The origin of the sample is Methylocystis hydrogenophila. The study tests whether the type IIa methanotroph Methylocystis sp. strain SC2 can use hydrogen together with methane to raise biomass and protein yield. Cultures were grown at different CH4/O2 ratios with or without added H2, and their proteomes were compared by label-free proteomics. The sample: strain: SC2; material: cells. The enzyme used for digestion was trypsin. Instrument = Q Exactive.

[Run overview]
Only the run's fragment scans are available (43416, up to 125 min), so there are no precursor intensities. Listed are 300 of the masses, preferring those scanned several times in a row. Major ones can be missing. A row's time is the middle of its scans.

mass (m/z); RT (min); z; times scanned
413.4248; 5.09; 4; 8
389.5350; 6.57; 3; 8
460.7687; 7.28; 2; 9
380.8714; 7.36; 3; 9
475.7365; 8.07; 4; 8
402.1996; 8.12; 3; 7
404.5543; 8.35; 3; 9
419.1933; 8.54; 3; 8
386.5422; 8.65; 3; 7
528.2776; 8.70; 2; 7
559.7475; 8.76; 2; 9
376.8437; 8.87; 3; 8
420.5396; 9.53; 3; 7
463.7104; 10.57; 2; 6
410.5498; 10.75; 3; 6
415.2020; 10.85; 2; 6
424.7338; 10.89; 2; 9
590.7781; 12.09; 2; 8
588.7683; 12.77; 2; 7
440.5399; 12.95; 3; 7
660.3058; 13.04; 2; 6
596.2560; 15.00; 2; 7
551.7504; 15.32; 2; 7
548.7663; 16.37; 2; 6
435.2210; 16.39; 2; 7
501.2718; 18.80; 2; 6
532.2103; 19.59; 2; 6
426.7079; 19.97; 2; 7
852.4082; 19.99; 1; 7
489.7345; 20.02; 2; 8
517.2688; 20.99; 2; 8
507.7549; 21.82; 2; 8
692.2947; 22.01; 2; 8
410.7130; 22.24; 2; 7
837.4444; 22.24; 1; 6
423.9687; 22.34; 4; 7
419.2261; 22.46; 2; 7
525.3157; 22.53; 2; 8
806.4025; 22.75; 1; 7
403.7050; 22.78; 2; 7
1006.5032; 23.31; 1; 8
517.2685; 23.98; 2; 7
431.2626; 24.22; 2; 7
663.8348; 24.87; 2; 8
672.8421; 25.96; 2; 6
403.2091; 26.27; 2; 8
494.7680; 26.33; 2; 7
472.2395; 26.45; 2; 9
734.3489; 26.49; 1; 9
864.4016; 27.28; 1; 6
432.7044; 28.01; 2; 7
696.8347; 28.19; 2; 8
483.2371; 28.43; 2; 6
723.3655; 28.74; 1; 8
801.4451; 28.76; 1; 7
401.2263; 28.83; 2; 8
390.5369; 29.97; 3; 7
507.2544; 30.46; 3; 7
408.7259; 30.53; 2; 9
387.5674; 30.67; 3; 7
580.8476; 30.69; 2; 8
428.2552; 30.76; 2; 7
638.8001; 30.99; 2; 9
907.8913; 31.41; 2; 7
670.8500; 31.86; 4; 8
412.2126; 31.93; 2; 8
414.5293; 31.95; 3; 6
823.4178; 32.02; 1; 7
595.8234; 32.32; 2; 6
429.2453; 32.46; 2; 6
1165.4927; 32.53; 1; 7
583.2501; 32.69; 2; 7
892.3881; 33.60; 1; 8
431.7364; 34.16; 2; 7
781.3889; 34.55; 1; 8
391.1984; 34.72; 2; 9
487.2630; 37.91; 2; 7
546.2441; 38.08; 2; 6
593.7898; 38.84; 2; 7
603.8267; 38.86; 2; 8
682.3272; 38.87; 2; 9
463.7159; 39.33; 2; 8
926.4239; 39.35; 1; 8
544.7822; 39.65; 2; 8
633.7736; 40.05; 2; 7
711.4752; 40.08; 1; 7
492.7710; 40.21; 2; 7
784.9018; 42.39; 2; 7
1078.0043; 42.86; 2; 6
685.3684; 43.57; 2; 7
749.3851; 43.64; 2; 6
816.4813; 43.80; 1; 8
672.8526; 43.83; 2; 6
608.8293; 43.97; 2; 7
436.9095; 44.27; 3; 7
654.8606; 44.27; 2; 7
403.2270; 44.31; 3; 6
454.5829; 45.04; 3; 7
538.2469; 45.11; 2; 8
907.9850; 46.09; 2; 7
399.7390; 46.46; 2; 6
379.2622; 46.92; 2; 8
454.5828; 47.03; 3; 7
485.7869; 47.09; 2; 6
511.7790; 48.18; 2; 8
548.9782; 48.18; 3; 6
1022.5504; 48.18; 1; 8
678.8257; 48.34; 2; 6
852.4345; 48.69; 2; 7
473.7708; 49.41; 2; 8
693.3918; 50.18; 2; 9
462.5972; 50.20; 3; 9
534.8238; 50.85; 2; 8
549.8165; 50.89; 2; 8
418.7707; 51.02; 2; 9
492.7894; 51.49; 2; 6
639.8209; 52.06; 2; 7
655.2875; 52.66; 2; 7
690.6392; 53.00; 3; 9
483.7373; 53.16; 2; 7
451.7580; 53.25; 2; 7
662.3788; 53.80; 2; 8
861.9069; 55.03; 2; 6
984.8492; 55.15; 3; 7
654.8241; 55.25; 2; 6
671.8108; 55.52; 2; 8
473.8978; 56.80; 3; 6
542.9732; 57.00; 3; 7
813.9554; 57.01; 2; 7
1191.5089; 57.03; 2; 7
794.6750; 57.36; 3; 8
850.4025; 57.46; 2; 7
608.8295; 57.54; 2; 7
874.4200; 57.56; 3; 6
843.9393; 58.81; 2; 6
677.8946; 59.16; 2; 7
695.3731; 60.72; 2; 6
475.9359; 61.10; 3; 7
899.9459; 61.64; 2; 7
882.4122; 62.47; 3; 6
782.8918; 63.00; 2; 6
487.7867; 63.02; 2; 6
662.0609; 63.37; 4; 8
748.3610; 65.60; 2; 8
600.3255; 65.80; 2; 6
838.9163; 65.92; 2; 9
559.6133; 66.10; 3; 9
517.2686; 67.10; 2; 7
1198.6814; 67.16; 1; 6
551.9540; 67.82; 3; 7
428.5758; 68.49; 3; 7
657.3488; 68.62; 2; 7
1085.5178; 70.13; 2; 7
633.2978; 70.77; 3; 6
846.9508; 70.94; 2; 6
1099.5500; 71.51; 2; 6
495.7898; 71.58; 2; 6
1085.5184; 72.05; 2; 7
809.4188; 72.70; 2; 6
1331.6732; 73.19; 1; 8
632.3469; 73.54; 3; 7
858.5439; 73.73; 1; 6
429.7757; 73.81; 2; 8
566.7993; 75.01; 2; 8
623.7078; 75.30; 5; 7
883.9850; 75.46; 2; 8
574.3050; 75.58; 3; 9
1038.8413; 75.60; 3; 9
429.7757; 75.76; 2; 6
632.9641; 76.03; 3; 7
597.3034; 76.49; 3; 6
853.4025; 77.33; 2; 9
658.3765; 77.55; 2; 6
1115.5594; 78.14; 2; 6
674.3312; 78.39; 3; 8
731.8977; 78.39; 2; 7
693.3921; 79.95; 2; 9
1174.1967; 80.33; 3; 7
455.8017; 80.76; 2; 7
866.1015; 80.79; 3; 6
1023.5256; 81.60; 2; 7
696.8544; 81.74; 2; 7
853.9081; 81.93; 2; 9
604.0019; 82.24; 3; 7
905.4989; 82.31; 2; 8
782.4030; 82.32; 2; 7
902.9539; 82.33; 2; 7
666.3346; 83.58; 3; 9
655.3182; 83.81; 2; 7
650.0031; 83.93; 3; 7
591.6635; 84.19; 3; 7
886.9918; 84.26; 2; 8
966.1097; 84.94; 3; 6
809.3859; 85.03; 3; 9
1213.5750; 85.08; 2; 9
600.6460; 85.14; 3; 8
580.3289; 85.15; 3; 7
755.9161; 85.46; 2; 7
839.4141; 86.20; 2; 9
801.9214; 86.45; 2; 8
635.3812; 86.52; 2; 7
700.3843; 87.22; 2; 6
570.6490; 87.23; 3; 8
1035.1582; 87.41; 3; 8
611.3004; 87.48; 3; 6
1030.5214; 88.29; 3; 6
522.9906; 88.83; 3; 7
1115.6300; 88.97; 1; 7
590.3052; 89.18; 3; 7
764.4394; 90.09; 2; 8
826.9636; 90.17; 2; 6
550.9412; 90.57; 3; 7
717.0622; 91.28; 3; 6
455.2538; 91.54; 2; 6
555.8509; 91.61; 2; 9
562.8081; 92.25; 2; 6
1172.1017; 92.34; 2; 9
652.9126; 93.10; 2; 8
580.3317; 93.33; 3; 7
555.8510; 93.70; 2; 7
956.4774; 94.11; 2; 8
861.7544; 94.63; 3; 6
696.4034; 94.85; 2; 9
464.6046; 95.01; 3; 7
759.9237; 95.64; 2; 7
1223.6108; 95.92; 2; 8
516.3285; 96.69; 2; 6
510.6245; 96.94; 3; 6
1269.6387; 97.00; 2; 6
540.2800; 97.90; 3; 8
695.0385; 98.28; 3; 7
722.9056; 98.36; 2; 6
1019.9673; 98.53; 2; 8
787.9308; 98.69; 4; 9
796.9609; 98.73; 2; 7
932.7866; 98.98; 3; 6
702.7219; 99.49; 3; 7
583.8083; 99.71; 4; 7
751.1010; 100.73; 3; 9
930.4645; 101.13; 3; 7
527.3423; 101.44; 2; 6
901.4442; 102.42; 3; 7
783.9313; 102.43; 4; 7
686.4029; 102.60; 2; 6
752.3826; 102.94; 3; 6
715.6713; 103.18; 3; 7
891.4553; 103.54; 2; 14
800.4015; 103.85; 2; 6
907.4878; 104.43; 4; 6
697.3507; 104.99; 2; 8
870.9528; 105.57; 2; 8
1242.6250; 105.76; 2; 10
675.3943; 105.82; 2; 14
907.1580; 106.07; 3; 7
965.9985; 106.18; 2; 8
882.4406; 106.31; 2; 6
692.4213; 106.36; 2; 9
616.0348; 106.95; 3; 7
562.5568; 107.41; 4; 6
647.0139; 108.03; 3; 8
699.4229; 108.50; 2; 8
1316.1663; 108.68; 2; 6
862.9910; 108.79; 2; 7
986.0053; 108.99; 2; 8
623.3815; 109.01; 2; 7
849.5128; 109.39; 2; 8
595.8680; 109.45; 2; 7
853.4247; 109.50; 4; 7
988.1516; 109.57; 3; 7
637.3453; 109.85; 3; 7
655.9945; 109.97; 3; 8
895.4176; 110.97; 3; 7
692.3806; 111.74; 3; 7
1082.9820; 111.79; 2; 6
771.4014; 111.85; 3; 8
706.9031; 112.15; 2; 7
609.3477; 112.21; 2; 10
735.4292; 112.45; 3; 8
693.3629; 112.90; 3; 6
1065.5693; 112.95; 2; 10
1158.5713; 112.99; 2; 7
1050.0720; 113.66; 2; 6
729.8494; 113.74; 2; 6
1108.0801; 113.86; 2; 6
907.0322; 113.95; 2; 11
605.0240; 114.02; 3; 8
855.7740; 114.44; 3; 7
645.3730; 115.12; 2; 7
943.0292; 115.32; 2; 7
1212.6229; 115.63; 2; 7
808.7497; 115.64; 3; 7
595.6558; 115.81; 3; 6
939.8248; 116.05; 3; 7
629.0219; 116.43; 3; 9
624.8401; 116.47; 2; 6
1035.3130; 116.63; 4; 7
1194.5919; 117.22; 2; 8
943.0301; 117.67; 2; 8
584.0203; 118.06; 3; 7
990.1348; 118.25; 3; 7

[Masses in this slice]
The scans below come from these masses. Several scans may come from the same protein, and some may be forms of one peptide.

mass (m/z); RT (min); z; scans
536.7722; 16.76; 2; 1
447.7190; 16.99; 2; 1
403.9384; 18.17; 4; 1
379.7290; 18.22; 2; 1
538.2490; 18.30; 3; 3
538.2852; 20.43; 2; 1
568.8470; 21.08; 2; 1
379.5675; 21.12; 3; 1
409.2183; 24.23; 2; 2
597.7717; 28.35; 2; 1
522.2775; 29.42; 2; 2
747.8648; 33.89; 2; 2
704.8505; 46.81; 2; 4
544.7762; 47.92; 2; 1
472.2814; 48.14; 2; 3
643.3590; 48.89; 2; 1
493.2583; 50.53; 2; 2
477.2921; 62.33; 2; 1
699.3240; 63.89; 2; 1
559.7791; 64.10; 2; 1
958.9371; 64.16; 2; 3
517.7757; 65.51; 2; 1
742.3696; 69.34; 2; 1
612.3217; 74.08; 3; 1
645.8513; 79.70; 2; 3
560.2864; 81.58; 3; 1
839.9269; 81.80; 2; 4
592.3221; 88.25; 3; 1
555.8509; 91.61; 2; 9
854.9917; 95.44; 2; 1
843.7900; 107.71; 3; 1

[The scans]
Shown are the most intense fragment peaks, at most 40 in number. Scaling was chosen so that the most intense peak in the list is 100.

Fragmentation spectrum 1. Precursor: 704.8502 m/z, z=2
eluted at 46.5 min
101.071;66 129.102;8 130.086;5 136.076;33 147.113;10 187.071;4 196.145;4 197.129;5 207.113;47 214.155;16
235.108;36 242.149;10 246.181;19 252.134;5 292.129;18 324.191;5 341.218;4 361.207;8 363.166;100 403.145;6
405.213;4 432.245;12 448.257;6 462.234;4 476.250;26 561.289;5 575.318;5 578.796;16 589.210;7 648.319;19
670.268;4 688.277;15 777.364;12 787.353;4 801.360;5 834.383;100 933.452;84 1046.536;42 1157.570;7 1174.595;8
Sequences that fit:
1. AYQIVGESEADVK (0.99)
From: a variant or close relative of Transcription elongation factor GreA (greA, A0A3G8M3I6, Methylocystis rosea)
Identified fragments:
  147.11 y1
  246.18 y2
  361.21 y3
  432.25 y4
  561.29 y5
  648.32 y6
  777.36 y7
  834.38 y8
  933.45 y9
  1046.54 y10
  1174.60 y11
  235.11 b2
  363.17 b3
  476.25 b4
  575.32 b5
  129.10 y1-H2O
  130.09 y1-NH3
  1157.57 y11-NH3
  578.80 y11-H2O^2+
  207.11 a2
  448.26 a4
  187.07 internal-GE
  214.16 internal-QI-CO
  242.15 internal-QI
  292.13 internal-YQ
  341.22 internal-QIV
  403.15 internal-GESE
  405.21 internal-YQI
  101.07 imm. Q
  136.08 imm. Y

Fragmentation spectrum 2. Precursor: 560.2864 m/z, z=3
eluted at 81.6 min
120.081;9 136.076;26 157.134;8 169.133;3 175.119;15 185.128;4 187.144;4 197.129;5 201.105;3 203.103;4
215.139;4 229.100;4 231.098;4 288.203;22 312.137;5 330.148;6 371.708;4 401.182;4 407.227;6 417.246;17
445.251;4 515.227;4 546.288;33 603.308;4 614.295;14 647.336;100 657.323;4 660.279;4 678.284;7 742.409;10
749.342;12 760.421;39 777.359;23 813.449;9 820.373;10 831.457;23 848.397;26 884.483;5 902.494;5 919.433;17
Sequences that fit:
1. VPMTAGGYAALTEELR (0.99)
From: Transcription elongation factor GreA (greA, A0A3G8M3I6, Methylocystis rosea)
Identified fragments:
  175.12 y1
  288.20 y2
  417.25 y3
  546.29 y4
  647.34 y5
  760.42 y6
  831.46 y7
  902.49 y8
  197.13 b2
  614.30 b7
  777.36 b8
  848.40 b9
  919.43 b10
  742.41 y6-H2O
  371.71 y6-H2O^2+
  813.45 y7-H2O
  407.23 y7-H2O^2+
  884.48 y8-H2O
  169.13 a2
  157.13 internal-AL-CO
  185.13 internal-AL
  187.14 internal-LT-CO
  201.11 internal-PM-CO
  203.10 internal-TE-CO
  215.14 internal-LT
  229.10 internal-PM
  231.10 internal-TE
  312.14 internal-PMT-H2O
  330.15 internal-PMT
  401.18 internal-PMTA
  515.23 internal-PMTAGG
  136.08 imm. Y

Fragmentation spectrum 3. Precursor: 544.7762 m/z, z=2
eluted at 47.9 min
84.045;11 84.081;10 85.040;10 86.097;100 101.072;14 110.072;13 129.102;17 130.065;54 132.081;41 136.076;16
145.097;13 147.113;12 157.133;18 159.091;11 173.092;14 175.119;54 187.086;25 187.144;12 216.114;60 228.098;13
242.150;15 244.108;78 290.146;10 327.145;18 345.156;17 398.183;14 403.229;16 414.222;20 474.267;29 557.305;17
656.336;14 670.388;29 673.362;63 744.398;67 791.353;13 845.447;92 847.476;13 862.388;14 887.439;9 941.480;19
Sequences that fit:
1. GWTAQAALDR (0.99)
From: Efflux RND transporter periplasmic adaptor subunit (F7D13_06110, A0ABX6EJR8, Methylocystis rosea)
Identified fragments:
  175.12 y1
  290.15 y2
  403.23 y3
  474.27 y4
  673.36 y6
  744.40 y7
  845.45 y8
  244.11 b2
  345.16 b3
  656.34 y6-NH3
  414.22 y8-H2O^2+
  327.15 b3-H2O
  398.18 b4-H2O
  216.11 a2
  145.10 internal-TA-CO
  173.09 internal-TA
  84.05 imm. Q-NH3
  86.10 imm. L/I
  101.07 imm. Q
  159.09 imm. W

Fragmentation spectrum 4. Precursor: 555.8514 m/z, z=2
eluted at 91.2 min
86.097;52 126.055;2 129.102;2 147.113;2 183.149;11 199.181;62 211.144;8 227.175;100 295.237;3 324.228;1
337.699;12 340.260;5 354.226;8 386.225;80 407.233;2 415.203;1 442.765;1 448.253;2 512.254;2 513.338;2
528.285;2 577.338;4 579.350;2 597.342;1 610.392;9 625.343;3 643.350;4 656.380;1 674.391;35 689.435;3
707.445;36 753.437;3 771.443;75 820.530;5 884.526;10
Sequences that fit:
1. LLLPPGLM[+15.9949]LK (0.85)
2. LLLNRPEKK (0.10)
Different peptides fit this precursor.
From: Invasion associated locus B family protein (EHO51_13670, A0A3G8M9Y1, Methylocystis rosea)
Identified fragments (first sequence):
  147.11 y1
  407.23 y3
  577.34 y5
  674.39 y6
  337.70 y6^2+
  771.44 y7
  386.23 y7^2+
  884.53 y8
  442.77 y8^2+
  227.18 b2
  340.26 b3
  129.10 y1-H2O
  513.34 y5-CH4SO
  610.39 y6-CH4SO
  707.45 y7-CH4SO
  354.23 y7-CH4SO^2+
  820.53 y8-CH4SO
  199.18 a2
  183.15 internal-LP-CO
  211.14 internal-LP
  324.23 internal-LLP
  415.20 internal-PGLM[+15.9949]
  512.25 internal-PPGLM[+15.9949]
  528.29 internal-PGLM[+15.9949]L
  86.10 imm. L/I

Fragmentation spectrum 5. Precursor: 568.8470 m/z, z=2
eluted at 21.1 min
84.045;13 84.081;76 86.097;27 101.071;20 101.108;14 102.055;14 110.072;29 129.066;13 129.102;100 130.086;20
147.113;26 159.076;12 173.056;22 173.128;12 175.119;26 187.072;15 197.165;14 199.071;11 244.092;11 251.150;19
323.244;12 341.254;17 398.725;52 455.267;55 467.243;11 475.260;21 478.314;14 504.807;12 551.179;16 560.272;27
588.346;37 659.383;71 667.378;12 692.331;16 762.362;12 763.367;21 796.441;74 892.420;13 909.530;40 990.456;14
Sequences that fit:
1. KVIHALGGSVR (0.99)
From: UDP-glucose 6-dehydrogenase (EHO51_14320, A0A3G8MAG2, Methylocystis rosea)
Identified fragments:
  175.12 y1
  475.26 y5
  588.35 y6
  659.38 y7
  796.44 y8
  398.73 y8^2+
  909.53 y9
  455.27 y9^2+
  341.25 b3
  478.31 b4
  323.24 b3-H2O
  101.11 a1
  251.15 internal-IH
  84.08 imm. K-NH3
  86.10 imm. L/I
  110.07 imm. H

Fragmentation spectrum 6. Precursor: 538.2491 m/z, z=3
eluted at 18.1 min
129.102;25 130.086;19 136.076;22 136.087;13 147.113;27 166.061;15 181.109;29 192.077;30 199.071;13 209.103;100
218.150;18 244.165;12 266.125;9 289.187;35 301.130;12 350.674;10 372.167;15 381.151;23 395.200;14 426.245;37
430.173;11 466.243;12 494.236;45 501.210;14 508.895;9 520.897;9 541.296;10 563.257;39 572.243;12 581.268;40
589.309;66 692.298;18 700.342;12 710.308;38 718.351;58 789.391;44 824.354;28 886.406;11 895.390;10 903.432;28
Sequences that fit:
1. AHGDLSENAEYHAAK (0.99)
From: Transcription elongation factor GreA (greA, A0A3G8M3I6, Methylocystis rosea)
Identified fragments:
  147.11 y1
  218.15 y2
  289.19 y3
  426.25 y4
  589.31 y5
  718.35 y6
  789.39 y7
  395.20 y7^2+
  903.43 y8
  209.10 b2
  266.13 b3
  381.15 b4
  494.24 b5
  581.27 b6
  710.31 b7
  824.35 b8
  895.39 b9
  129.10 y1-H2O
  130.09 y1-NH3
  700.34 y6-H2O
  350.67 y6-H2O^2+
  886.41 y8-NH3
  563.26 b6-H2O
  692.30 b7-H2O
  181.11 a2
  466.24 a5
  301.13 internal-YH
  372.17 internal-YHA
  430.17 internal-EYH
  501.21 internal-AEYH
  136.08 imm. Y

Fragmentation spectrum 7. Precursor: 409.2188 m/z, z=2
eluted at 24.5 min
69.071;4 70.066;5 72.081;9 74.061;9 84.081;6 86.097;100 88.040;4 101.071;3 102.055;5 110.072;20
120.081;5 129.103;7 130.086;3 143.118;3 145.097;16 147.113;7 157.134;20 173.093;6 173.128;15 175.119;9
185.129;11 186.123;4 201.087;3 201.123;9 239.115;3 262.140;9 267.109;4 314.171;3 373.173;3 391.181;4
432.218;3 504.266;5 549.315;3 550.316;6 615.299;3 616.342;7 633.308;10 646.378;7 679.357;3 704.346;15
Sequences that fit:
1. IAELEDK (0.99)
From: Transcription elongation factor GreA (greA, A0A3G8M3I6, Methylocystis rosea)
Identified fragments:
  147.11 y1
  262.14 y2
  391.18 y3
  504.27 y4
  633.31 y5
  704.35 y6
  185.13 b2
  314.17 b3
  129.10 y1-H2O
  130.09 y1-NH3
  373.17 y3-H2O
  615.30 y5-H2O
  157.13 a2
  173.09 internal-AE-CO
  201.09 internal-AE
  84.08 imm. K-NH3
  86.10 imm. L/I
  88.04 imm. D
  102.06 imm. E

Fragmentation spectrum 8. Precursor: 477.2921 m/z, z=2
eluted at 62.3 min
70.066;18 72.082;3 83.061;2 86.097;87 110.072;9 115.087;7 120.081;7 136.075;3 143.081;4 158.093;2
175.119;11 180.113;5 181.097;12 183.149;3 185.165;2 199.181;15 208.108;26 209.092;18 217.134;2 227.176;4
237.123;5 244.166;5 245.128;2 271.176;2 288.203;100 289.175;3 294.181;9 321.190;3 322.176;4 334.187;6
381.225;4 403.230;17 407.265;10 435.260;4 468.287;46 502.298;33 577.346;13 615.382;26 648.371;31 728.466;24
Sequences that fit:
1. QPIIVDLR (0.99)
From: UDP-glucose 6-dehydrogenase (EHO51_14320, A0A3G8MAG2, Methylocystis rosea)
Identified fragments:
  175.12 y1
  288.20 y2
  403.23 y3
  502.30 y4
  615.38 y5
  728.47 y6
  158.09 y1-NH3
  271.18 y2-NH3
  208.11 b2-H2O
  209.09 b2-NH3
  321.19 b3-H2O
  322.18 b3-NH3
  435.26 b4-NH3
  648.37 b6-H2O
  468.29 parent-H2O^2+
  199.18 internal-II-CO
  227.18 internal-II
  70.07 imm. P
  72.08 imm. V
  86.10 imm. L/I

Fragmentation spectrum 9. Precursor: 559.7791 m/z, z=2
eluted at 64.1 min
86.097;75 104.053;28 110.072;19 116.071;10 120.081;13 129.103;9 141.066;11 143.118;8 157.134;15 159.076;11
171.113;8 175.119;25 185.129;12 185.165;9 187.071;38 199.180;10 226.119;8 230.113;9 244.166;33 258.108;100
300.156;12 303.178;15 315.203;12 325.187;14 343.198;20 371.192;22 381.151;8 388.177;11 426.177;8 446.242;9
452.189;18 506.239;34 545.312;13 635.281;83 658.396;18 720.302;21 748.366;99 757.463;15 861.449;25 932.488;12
Sequences that fit:
1. ADALIEAMER (0.99)
From: Sulfur carrier protein FdhD (fdhD, A0ABX6EFF8, Methylocystis rosea)
Identified fragments:
  175.12 y1
  506.24 y4
  635.28 y5
  748.37 y6
  861.45 y7
  932.49 y8
  187.07 b2
  258.11 b3
  371.19 b4
  159.08 a2
  230.11 a3
  343.20 a4
  157.13 internal-AL-CO
  185.13 internal-AL
  300.16 internal-DAL
  86.10 imm. L/I
  104.05 imm. M

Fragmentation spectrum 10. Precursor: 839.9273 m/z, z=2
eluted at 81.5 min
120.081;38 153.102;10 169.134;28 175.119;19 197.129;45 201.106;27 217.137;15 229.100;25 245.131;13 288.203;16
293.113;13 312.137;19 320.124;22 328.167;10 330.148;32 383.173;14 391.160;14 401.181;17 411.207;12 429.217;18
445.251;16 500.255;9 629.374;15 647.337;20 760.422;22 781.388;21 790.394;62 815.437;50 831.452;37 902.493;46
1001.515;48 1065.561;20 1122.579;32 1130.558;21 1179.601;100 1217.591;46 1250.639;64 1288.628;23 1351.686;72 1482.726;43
Same neutral mass as scan 2, in a different charge state and at about the same time. Recurring here: scan 2's b2, y1, y2, y5, y6, y7 and y8.
Sequences that fit:
1. VPMTAGGYAALTEELR (0.99)
From: Transcription elongation factor GreA (greA, A0A3G8M3I6, Methylocystis rosea)
Identified fragments:
  175.12 y1
  288.20 y2
  647.34 y5
  760.42 y6
  831.45 y7
  902.49 y8
  1065.56 y9
  1122.58 y10
  1179.60 y11
  1250.64 y12
  1351.69 y13
  1482.73 y14
  790.39 y15^2+
  197.13 b2
  328.17 b3
  429.22 b4
  500.26 b5
  781.39 y15-H2O^2+
  411.21 b4-H2O
  169.13 a2
  201.11 internal-PM-CO
  229.10 internal-PM
  312.14 internal-PMT-H2O
  330.15 internal-PMT

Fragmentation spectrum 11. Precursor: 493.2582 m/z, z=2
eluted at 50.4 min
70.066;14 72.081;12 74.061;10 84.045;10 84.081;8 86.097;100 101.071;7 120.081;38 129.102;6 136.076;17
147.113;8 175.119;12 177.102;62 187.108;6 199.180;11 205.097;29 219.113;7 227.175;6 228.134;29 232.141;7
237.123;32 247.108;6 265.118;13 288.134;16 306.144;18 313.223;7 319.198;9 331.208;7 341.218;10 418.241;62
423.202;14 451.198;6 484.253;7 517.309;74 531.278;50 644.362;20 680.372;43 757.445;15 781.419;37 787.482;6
Sequences that fit:
1. GFTYVSVGR (0.99)
From: UDP-glucose 6-dehydrogenase (EHO51_14320, A0A3G8MAG2, Methylocystis rosea)
Identified fragments:
  175.12 y1
  232.14 y2
  331.21 y3
  418.24 y4
  517.31 y5
  680.37 y6
  781.42 y7
  205.10 b2
  306.14 b3
  288.13 b3-H2O
  451.20 b4-H2O
  177.10 a2
  484.25 parent-H2O^2+
  187.11 internal-VS
  237.12 internal-TY-CO
  247.11 internal-TY-H2O
  265.12 internal-TY
  72.08 imm. V
  74.06 imm. T
  120.08 imm. F
  136.08 imm. Y
Probable co-eluting peptide: GGIIIPDTAK, charge 2, m/z 492.79; its peaks: y1 147.11, b3 228.13, y3 319.20, b4 341.22, y5 531.28, y6 644.36, y7 757.45

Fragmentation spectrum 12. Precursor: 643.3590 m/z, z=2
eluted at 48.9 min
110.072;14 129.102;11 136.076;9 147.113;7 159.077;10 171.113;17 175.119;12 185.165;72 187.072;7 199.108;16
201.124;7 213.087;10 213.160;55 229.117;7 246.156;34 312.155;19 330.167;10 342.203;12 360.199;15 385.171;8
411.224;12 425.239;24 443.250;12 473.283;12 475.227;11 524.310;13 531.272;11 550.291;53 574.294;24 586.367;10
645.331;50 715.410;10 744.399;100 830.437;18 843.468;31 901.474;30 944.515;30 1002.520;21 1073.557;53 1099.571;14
Sequences that fit:
1. IVETVVAVNDAR (0.99)
From: UDP-glucose 6-dehydrogenase (EHO51_14320, A0A3G8MAG2, Methylocystis rosea)
Identified fragments:
  175.12 y1
  246.16 y2
  475.23 y4
  574.29 y5
  645.33 y6
  744.40 y7
  843.47 y8
  944.52 y9
  1073.56 y10
  213.16 b2
  342.20 b3
  443.25 b4
  425.24 b4-H2O
  524.31 b5-H2O
  185.17 a2
  171.11 internal-VA
  201.12 internal-TV
  229.12 internal-VE
  312.16 internal-VET-H2O
  330.17 internal-VET
Probable co-eluting peptide: GEPTADELIANR, charge 2, m/z 643.32; its peaks: b2 187.07, y3 360.20, b4 385.17, y4 473.28, y5 586.37, y6 715.41, y7 830.44, y8 901.47, y9 1002.52, y10 1099.57

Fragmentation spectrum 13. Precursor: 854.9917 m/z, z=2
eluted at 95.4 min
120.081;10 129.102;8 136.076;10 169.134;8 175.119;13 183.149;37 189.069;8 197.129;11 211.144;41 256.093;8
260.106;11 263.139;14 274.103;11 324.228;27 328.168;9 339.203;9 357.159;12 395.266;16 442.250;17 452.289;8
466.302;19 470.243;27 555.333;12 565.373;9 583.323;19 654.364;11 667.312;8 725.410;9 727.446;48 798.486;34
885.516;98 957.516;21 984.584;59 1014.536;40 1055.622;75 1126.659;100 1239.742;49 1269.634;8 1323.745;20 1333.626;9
Sequences that fit:
1. MGAPIIAAVSAPTALAVR (0.99)
From: Sulfur carrier protein FdhD (fdhD, A0ABX6EFF8, Methylocystis rosea)
Identified fragments:
  175.12 y1
  727.45 y7
  798.49 y8
  885.52 y9
  984.58 y10
  1055.62 y11
  1126.66 y12
  1239.74 y13
  189.07 b2
  260.11 b3
  357.16 b4
  470.24 b5
  583.32 b6
  654.36 b7
  442.25 a5
  555.33 a6
  183.15 internal-PI-CO
  211.14 internal-PI
  324.23 internal-PII
  339.20 internal-GAPI
  395.27 internal-APII
  466.30 internal-PIIAA
  565.37 internal-PIIAAV

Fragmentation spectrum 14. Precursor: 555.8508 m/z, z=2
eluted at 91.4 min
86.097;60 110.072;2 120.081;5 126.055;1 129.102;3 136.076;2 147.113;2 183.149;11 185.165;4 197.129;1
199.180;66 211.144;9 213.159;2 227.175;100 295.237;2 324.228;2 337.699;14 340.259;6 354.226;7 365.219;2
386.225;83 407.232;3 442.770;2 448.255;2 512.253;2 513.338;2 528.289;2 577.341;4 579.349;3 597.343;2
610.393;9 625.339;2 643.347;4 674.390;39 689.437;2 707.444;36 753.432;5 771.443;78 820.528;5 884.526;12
The same precursor as scan 4 and at about the same time. The peaks in common include that scan's y3, y5, y6, y6^2+, y7, y7^2+, y8 and y8^2+.
Sequences that fit:
1. LLLPPGLM[+15.9949]LK (0.90)
2. LLLNRPEKK (0.10)
Different peptides fit this precursor.
From: Invasion associated locus B family protein (EHO51_13670, A0A3G8M9Y1, Methylocystis rosea)
Identified fragments (first sequence):
  147.11 y1
  407.23 y3
  577.34 y5
  674.39 y6
  337.70 y6^2+
  771.44 y7
  386.23 y7^2+
  884.53 y8
  442.77 y8^2+
  227.18 b2
  340.26 b3
  129.10 y1-H2O
  513.34 y5-CH4SO
  610.39 y6-CH4SO
  707.44 y7-CH4SO
  354.23 y7-CH4SO^2+
  820.53 y8-CH4SO
  199.18 a2
  183.15 internal-LP-CO
  211.14 internal-LP
  324.23 internal-LLP
  365.22 internal-LPPG
  512.25 internal-PPGLM[+15.9949]
  528.29 internal-PGLM[+15.9949]L
  625.34 internal-PPGLM[+15.9949]L
  86.10 imm. L/I

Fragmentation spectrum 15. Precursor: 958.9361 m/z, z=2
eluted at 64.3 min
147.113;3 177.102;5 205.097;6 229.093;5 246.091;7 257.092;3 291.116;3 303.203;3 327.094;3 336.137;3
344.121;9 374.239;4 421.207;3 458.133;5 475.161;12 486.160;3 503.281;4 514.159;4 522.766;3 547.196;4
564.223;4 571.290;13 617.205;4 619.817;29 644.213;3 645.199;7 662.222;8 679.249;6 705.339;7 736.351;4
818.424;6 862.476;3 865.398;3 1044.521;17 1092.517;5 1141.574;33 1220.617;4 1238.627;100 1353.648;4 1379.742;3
Sequences that fit: unknown

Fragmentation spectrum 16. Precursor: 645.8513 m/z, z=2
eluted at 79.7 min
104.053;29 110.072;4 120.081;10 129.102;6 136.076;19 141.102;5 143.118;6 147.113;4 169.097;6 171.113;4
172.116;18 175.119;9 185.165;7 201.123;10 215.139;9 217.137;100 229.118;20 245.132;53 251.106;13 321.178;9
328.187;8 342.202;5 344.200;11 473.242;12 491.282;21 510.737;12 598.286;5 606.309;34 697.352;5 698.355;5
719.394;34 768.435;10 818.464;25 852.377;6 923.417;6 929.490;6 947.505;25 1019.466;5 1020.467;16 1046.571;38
Sequences that fit: no confident match

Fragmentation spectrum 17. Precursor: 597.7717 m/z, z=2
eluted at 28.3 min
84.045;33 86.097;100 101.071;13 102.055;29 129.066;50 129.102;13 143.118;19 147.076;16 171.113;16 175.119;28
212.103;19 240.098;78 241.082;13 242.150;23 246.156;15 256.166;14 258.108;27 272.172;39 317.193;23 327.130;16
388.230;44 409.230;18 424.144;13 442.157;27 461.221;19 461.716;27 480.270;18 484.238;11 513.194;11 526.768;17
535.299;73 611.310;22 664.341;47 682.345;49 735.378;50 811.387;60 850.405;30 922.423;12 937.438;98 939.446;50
Sequences that fit:
1. EQSDAEFAAAR (0.99)
From: Efflux RND transporter periplasmic adaptor subunit (F7D13_06110, A0ABX6EJR8, Methylocystis rosea)
Identified fragments:
  175.12 y1
  246.16 y2
  317.19 y3
  388.23 y4
  535.30 y5
  664.34 y6
  735.38 y7
  850.41 y8
  937.44 y9
  258.11 b2
  240.10 b2-H2O
  241.08 b2-NH3
  327.13 b3-H2O
  442.16 b4-H2O
  513.19 b5-H2O
  102.06 a1
  84.05 imm. E-H2O
  101.07 imm. Q

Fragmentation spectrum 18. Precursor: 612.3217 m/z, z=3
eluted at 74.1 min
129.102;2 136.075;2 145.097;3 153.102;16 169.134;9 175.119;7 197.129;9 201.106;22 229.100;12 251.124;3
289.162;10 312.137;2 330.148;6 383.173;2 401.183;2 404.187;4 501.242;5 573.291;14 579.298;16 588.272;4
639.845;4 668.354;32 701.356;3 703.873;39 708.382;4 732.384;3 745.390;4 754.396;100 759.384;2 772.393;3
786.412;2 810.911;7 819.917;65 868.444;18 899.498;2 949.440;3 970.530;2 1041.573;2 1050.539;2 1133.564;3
Against scan 10, the neutral mass is about 156.10 Da heavier. Shared peaks include scan 10's b2 and y1. Moved by the same mass, divided by the ion's charge: that scan's y15^2+ to 868.44 (y16^2+ here).
Sequences that fit:
1. VPMTAGGYAALTEELRR (0.99)
From: Transcription elongation factor GreA (greA, A0A3G8M3I6, Methylocystis rosea)
Identified fragments:
  175.12 y1
  639.85 y11^2+
  668.35 y12^2+
  703.87 y13^2+
  754.40 y14^2+
  819.92 y15^2+
  868.44 y16^2+
  579.30 y16^3+
  197.13 b2
  1133.56 b12
  786.41 y6-NH3
  899.50 y7-NH3
  970.53 y8-NH3
  1041.57 y9-NH3
  745.39 y14-H2O^2+
  810.91 y15-H2O^2+
  169.13 a2
  201.11 internal-PM-CO
  229.10 internal-PM
  312.14 internal-PMT-H2O
  330.15 internal-PMT
  401.18 internal-PMTA
  136.08 imm. Y

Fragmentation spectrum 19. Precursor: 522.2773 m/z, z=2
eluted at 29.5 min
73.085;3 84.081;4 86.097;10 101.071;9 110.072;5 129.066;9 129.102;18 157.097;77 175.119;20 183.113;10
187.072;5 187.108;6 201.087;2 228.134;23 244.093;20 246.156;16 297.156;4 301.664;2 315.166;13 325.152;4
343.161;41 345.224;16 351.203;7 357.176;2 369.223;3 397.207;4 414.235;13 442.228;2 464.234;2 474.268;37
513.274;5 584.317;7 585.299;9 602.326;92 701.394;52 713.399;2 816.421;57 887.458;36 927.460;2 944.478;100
Sequences that fit:
1. VGADVQEVAR (0.99)
From: UDP-glucose 6-dehydrogenase (EHO51_14320, A0A3G8MAG2, Methylocystis rosea)
Identified fragments:
  175.12 y1
  246.16 y2
  345.22 y3
  474.27 y4
  602.33 y5
  301.66 y5^2+
  701.39 y6
  351.20 y6^2+
  816.42 y7
  887.46 y8
  944.48 y9
  157.10 b2
  228.13 b3
  343.16 b4
  442.23 b5
  584.32 y5-H2O
  585.30 y5-NH3
  927.46 y9-NH3
  464.23 y9-NH3^2+
  325.15 b4-H2O
  129.10 a2
  315.17 a4
  414.24 a5
  513.27 parent-H2O^2+
  129.07 internal-GA
  187.07 internal-AD
  244.09 internal-GAD
  357.18 internal-VQE
  101.07 imm. Q

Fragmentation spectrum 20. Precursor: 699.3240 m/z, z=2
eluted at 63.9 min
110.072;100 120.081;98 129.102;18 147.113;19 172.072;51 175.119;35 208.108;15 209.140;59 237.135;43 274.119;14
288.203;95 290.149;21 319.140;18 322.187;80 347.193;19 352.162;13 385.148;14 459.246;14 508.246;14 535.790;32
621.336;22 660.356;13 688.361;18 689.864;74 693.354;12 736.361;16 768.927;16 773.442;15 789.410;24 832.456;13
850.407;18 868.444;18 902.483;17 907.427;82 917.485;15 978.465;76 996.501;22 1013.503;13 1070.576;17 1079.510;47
Sequences that fit:
1. GNFTAGNDLADFR (0.99)
From: Enoyl-CoA hydratase (F7D13_11135, A0ABX6EIQ5, Methylocystis rosea)
Identified fragments:
  175.12 y1
  322.19 y2
  508.25 y4
  621.34 y5
  736.36 y6
  850.41 y7
  907.43 y8
  978.47 y9
  1079.51 y10
  172.07 b2
  319.14 b3
  120.08 imm. F

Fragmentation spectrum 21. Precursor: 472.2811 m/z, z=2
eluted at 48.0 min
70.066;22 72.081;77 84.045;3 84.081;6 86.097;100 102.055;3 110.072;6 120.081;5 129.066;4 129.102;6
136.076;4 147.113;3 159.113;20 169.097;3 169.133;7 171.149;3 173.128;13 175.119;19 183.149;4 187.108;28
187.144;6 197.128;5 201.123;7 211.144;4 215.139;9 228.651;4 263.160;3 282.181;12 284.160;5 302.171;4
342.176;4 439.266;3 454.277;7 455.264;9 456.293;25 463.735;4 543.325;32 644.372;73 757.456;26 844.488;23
Sequences that fit:
1. VSITSPIAR (0.60)
2. VSLTSPIAR (0.35)
Leucine and isoleucine cannot be told apart here.
From: Transcription elongation factor GreA (greA, A0A3G8M3I6, Methylocystis rosea)
Identified fragments (first sequence):
  175.12 y1
  456.29 y4
  228.65 y4^2+
  543.33 y5
  644.37 y6
  757.46 y7
  844.49 y8
  187.11 b2
  439.27 y4-NH3
  263.16 y5-H2O^2+
  169.10 b2-H2O
  282.18 b3-H2O
  159.11 a2
  173.13 internal-SI-CO
  183.15 internal-PI-CO
  187.14 internal-IT-CO
  197.13 internal-IT-H2O
  201.12 internal-SI
  211.14 internal-PI
  215.14 internal-IT
  284.16 internal-SIT-H2O
  302.17 internal-SIT
  70.07 imm. P
  72.08 imm. V
  86.10 imm. L/I

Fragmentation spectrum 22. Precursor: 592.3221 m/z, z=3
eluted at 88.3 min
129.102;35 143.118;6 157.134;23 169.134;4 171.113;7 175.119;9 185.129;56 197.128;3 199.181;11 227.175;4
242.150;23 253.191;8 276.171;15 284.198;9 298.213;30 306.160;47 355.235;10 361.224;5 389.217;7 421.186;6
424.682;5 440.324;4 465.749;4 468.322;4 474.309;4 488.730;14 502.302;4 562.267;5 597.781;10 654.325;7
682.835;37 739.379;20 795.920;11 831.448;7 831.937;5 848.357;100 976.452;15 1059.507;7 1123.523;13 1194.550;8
Sequences that fit:
1. IALLGLAFKPNTDDMR (0.99)
From: UDP-glucose 6-dehydrogenase (EHO51_14320, A0A3G8MAG2, Methylocystis rosea)
Identified fragments:
  175.12 y1
  306.16 y2
  421.19 y3
  848.36 y7
  424.68 y7^2+
  976.45 y8
  488.73 y8^2+
  1123.52 y9
  562.27 y9^2+
  1194.55 y10
  597.78 y10^2+
  654.33 y11^2+
  682.84 y12^2+
  739.38 y13^2+
  795.92 y14^2+
  185.13 b2
  298.21 b3
  468.32 b5
  157.13 a2
  440.32 a5
  143.12 internal-LG-CO
  171.11 internal-LG
  199.18 internal-LL-CO
  227.18 internal-LL
  242.15 internal-GLA
  276.17 internal-FK
  284.20 internal-LLG
  355.24 internal-ALLG
  389.22 internal-GLAF

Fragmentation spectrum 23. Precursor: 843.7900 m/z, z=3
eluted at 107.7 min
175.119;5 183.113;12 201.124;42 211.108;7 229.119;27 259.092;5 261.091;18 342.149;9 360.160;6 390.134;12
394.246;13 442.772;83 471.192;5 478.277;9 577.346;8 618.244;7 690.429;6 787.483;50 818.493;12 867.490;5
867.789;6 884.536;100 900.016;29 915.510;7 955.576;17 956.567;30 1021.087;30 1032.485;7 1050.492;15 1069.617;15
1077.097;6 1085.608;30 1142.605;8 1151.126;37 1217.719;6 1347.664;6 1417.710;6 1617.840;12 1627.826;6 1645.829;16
Sequences that fit:
1. EVMEEIYRPLSLNAPPLVFVGR (0.99)
From: UDP-glucose 6-dehydrogenase (EHO51_14320, A0A3G8MAG2, Methylocystis rosea)
Identified fragments:
  175.12 y1
  478.28 y4
  577.35 y5
  690.43 y6
  787.48 y7
  394.25 y7^2+
  884.54 y8
  442.77 y8^2+
  955.58 y9
  1069.62 y10
  818.49 y15^2+
  900.02 y16^2+
  956.57 y17^2+
  1021.09 y18^2+
  1085.61 y19^2+
  1151.13 y20^2+
  229.12 b2
  360.16 b3
  618.24 b5
  1050.49 b8
  1347.66 b11
  1645.83 b14
  1077.10 y19-NH3^2+
  1142.61 y20-NH3^2+
  211.11 b2-H2O
  342.15 b3-H2O
  471.19 b4-H2O
  1032.49 b8-H2O
  1627.83 b14-H2O
  201.12 a2
  1617.84 a14
  259.09 internal-EE
  261.09 internal-ME
  390.13 internal-MEE

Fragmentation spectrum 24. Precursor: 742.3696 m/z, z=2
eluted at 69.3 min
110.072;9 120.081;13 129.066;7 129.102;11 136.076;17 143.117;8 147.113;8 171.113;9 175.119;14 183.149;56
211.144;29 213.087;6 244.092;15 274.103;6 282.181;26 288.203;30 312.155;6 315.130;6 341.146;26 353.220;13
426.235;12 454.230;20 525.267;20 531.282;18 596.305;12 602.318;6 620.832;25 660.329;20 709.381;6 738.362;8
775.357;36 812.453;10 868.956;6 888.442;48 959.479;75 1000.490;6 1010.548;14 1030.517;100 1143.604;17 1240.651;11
Sequences that fit:
1. AGDPIAALDEQDLR (0.99)
From: Efflux RND transporter periplasmic adaptor subunit (F7D13_06110, A0ABX6EJR8, Methylocystis rosea)
Identified fragments:
  175.12 y1
  288.20 y2
  660.33 y5
  775.36 y6
  888.44 y7
  959.48 y8
  1030.52 y9
  1143.60 y10
  1240.65 y11
  620.83 y11^2+
  129.07 b2
  244.09 b3
  341.15 b4
  454.23 b5
  525.27 b6
  596.31 b7
  709.38 b8
  426.24 a5
  183.15 internal-PI-CO
  211.14 internal-PI
  213.09 internal-DP
  282.18 internal-PIA
  353.22 internal-PIAA

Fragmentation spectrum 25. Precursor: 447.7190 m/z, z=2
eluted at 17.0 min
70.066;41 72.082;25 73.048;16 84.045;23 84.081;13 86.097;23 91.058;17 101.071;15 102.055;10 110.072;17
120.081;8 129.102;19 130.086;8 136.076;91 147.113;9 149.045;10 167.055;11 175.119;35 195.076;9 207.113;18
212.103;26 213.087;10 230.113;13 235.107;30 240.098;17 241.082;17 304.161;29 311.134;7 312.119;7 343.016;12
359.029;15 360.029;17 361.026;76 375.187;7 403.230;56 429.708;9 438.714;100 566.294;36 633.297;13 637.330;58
Sequences that fit:
1. QEAYVER (0.99)
From: Sulfur carrier protein FdhD (fdhD, A0ABX6EFF8, Methylocystis rosea)
Identified fragments:
  175.12 y1
  304.16 y2
  403.23 y3
  566.29 y4
  637.33 y5
  240.10 b2-H2O
  241.08 b2-NH3
  311.13 b3-H2O
  312.12 b3-NH3
  101.07 a1
  230.11 a2
  438.71 parent-H2O^2+
  207.11 internal-AY-CO
  235.11 internal-AY
  72.08 imm. V
  84.05 imm. E-H2O
  102.06 imm. E
  136.08 imm. Y

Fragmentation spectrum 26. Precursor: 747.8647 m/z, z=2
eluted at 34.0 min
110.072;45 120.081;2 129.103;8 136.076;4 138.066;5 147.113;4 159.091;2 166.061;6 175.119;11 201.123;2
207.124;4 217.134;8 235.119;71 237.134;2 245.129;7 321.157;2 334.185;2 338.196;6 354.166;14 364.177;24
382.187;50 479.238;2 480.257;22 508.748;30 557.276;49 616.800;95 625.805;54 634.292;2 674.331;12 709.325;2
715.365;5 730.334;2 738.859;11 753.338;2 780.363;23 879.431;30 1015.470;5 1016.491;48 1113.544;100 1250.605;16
Sequences that fit: not identified

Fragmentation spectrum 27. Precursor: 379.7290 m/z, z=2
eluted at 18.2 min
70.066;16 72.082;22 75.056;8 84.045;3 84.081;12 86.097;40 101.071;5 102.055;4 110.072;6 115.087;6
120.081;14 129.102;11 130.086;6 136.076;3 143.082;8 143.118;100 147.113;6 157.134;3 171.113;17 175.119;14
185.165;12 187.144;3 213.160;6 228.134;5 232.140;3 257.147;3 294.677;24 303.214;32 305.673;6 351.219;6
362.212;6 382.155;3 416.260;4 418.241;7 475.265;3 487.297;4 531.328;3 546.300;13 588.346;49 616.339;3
Sequences that fit:
1. GIGLDKR (0.99)
From: UDP-glucose 6-dehydrogenase (EHO51_14320, A0A3G8MAG2, Methylocystis rosea)
Identified fragments:
  175.12 y1
  303.21 y2
  418.24 y3
  531.33 y4
  588.35 y5
  294.68 y5^2+
  351.22 y6^2+
  171.11 b2
  228.13 b3
  143.12 a2
  84.08 imm. K-NH3
  86.10 imm. L/I

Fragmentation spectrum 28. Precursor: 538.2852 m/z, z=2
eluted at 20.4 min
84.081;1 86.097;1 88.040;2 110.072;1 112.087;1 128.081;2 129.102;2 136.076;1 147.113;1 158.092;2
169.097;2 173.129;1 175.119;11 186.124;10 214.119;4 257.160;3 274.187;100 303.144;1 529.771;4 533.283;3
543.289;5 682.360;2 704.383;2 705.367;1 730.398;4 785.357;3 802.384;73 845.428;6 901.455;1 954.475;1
Sequences that fit:
1. NVYRPGDVR (0.98)
From: UDP-glucose 6-dehydrogenase (EHO51_14320, A0A3G8MAG2, Methylocystis rosea)
Identified fragments:
  175.12 y1
  274.19 y2
  543.29 y5
  214.12 b2
  533.28 b4
  802.38 b7
  901.46 b8
  158.09 y1-NH3
  257.16 y2-NH3
  682.36 y6-NH3
  845.43 y7-NH3
  785.36 b7-NH3
  186.12 a2
  529.77 parent-NH3^2+
  88.04 imm. D
  112.09 imm. R-NH3
  136.08 imm. Y

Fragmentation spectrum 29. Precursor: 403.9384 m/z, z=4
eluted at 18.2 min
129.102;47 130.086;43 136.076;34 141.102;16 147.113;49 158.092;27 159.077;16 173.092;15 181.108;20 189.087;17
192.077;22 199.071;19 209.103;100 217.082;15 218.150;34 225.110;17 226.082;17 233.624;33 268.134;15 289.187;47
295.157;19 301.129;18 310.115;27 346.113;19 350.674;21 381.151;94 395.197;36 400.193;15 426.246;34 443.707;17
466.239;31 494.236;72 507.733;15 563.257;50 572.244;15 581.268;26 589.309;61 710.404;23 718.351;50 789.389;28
Same neutral mass as scan 6, in a different charge state and at about the same time. Recurring here: that scan's y1, y2, y3, y4, y5, y6, y7 and y7^2+.
Sequences that fit:
1. AHGDLSENAEYHAAK (0.99)
From: Transcription elongation factor GreA (greA, A0A3G8M3I6, Methylocystis rosea)
Identified fragments:
  147.11 y1
  218.15 y2
  289.19 y3
  426.25 y4
  589.31 y5
  295.16 y5^2+
  718.35 y6
  789.39 y7
  395.20 y7^2+
  209.10 b2
  381.15 b4
  494.24 b5
  581.27 b6
  129.10 y1-H2O
  130.09 y1-NH3
  350.67 y6-H2O^2+
  443.71 y8-NH3^2+
  507.73 y9-H2O^2+
  563.26 b6-H2O
  181.11 a2
  466.24 a5
  189.09 internal-SE-CO
  199.07 internal-SE-H2O
  217.08 internal-SE
  301.13 internal-YH
  310.12 internal-HGD
  136.08 imm. Y

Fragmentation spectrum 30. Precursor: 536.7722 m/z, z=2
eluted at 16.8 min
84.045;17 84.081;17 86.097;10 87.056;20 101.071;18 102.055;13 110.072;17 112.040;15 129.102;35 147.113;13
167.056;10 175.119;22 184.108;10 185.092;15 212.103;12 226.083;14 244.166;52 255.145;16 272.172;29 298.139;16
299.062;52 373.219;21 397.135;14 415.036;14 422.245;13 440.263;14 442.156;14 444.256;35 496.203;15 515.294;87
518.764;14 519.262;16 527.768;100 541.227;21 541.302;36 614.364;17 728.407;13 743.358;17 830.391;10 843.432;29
Sequences that fit:
1. QTDNVAATPR (0.99)
From: N5-carboxyaminoimidazole ribonucleotide mutase (purE, A0ABX6ENK7, Methylocystis rosea)
Identified fragments:
  175.12 y1
  272.17 y2
  373.22 y3
  444.26 y4
  515.29 y5
  614.36 y6
  728.41 y7
  843.43 y8
  255.15 y2-NH3
  212.10 b2-H2O
  442.16 b4-NH3
  541.23 b5-NH3
  101.07 a1
  527.77 parent-H2O^2+
  84.05 imm. Q-NH3
  87.06 imm. N

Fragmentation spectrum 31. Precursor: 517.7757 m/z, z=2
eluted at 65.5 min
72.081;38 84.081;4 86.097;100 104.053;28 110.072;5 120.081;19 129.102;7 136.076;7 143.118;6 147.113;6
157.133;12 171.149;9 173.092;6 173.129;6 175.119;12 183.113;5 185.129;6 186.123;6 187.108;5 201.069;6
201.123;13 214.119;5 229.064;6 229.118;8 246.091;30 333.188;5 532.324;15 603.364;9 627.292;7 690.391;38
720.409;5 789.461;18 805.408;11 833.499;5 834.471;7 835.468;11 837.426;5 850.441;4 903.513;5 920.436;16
Sequences that fit:
1. MNVSAPFIR (0.99)
From: Acriflavine resistance protein B (F7D13_04925, A0ABX6EF70, Methylocystis rosea)
Identified fragments:
  175.12 y1
  532.32 y4
  603.36 y5
  690.39 y6
  789.46 y7
  903.51 y8
  246.09 b2
  229.06 b2-NH3
  186.12 internal-NV-CO
  187.11 internal-VS
  214.12 internal-NV
  72.08 imm. V
  86.10 imm. L/I
  104.05 imm. M
  120.08 imm. F

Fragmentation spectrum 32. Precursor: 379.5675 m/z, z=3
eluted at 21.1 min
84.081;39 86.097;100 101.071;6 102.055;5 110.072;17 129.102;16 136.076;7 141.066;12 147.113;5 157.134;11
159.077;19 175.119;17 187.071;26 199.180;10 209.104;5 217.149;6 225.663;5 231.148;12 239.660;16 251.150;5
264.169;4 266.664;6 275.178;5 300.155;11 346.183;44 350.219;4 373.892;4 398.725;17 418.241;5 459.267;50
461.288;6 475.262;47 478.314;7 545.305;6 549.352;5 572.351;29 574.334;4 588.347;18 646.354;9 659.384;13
Same neutral mass as scan 5, in a different charge state and at about the same time. Recurring here: scan 5's b4, y1, y5, y6, y7 and y8^2+.
Sequences that fit:
1. KVIHALGGSVR (0.99)
From: UDP-glucose 6-dehydrogenase (EHO51_14320, A0A3G8MAG2, Methylocystis rosea)
Identified fragments:
  175.12 y1
  418.24 y4
  475.26 y5
  588.35 y6
  659.38 y7
  398.73 y8^2+
  478.31 b4
  239.66 b4^2+
  549.35 b5
  275.18 b5^2+
  461.29 b4-NH3
  231.15 b4-NH3^2+
  266.66 b5-NH3^2+
  373.89 parent-NH3^3+
  209.10 internal-HA
  251.15 internal-IH
  350.22 internal-VIH
  84.08 imm. K-NH3
  86.10 imm. L/I
  110.07 imm. H

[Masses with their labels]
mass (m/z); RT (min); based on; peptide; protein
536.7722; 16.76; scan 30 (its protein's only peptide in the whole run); QTDNVAATPR; purE (rests on one peptide)
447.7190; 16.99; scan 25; QEAYVER; fdhD
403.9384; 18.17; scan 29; AHGDLSENAEYHAAK; greA
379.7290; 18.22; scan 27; GIGLDKR; UDP-glucose 6-dehydrogenase (A0A3G8MAG2)
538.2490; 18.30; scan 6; AHGDLSENAEYHAAK; greA
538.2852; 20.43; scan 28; NVYRPGDVR; UDP-glucose 6-dehydrogenase (A0A3G8MAG2)
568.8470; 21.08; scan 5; KVIHALGGSVR; UDP-glucose 6-dehydrogenase (A0A3G8MAG2)
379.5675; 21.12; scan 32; KVIHALGGSVR; UDP-glucose 6-dehydrogenase (A0A3G8MAG2)
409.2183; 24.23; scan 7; IAELEDK; greA
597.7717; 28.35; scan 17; EQSDAEFAAAR; Efflux RND transporter periplasmic adaptor subunit (A0ABX6EJR8)
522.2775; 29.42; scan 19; VGADVQEVAR; UDP-glucose 6-dehydrogenase (A0A3G8MAG2)
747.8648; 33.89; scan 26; unknown; -
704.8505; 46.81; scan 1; AYQIVGESEADVK; a variant or close relative of greA
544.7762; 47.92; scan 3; GWTAQAALDR; Efflux RND transporter periplasmic adaptor subunit (A0ABX6EJR8)
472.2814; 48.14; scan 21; VSITSPIAR (I or L uncertain); greA
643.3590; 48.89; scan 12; IVETVVAVNDAR; UDP-glucose 6-dehydrogenase (A0A3G8MAG2)
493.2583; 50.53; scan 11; GFTYVSVGR; UDP-glucose 6-dehydrogenase (A0A3G8MAG2)
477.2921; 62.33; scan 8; QPIIVDLR; UDP-glucose 6-dehydrogenase (A0A3G8MAG2)
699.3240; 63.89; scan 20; GNFTAGNDLADFR; Enoyl-CoA hydratase (A0ABX6EIQ5)
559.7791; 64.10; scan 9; ADALIEAMER; fdhD
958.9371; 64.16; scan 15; unknown; -
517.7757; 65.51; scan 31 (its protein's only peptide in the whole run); MNVSAPFIR; Acriflavine resistance protein B (A0ABX6EF70) (rests on one peptide)
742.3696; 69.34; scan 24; AGDPIAALDEQDLR; Efflux RND transporter periplasmic adaptor subunit (A0ABX6EJR8)
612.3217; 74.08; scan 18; VPMTAGGYAALTEELRR; greA
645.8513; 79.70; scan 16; unknown; -
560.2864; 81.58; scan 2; VPMTAGGYAALTEELR; greA
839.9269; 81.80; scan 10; VPMTAGGYAALTEELR; greA
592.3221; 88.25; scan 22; IALLGLAFKPNTDDMR; UDP-glucose 6-dehydrogenase (A0A3G8MAG2)
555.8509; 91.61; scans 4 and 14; LLLPPGLM[+15.9949]LK; Invasion associated locus B family protein (A0A3G8M9Y1)
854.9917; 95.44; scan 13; MGAPIIAAVSAPTALAVR; fdhD
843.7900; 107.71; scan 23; EVMEEIYRPLSLNAPPLVFVGR; UDP-glucose 6-dehydrogenase (A0A3G8MAG2)

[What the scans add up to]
- Scans 1, 2, 6, 7, 10, 18, 21 and 29: 6 peptides of Transcription elongation factor GreA (greA, A0A3G8M3I6, Methylocystis rosea) or of its close relatives.
- Scans 3, 17 and 24: 3 peptides of Efflux RND transporter periplasmic adaptor subunit (F7D13_06110, A0ABX6EJR8, Methylocystis rosea). These scans cover residues 89-102, 106-116 and 136-145 of its 365 residues.
- Scans 5, 8, 11, 12, 19, 22, 23, 27, 28 and 32: 9 peptides of UDP-glucose 6-dehydrogenase (EHO51_14320, A0A3G8MAG2, Methylocystis rosea). These scans cover residues 179-200, 231-247, 284-295, 302-312, 316-331, 406-422 and 425-433 of its 434 residues.
- Scans 9, 13 and 25: 3 peptides of Sulfur carrier protein FdhD (fdhD, A0ABX6EFF8, Methylocystis rosea). These scans cover residues 96-102, 138-147 and 222-239 of its 275 residues.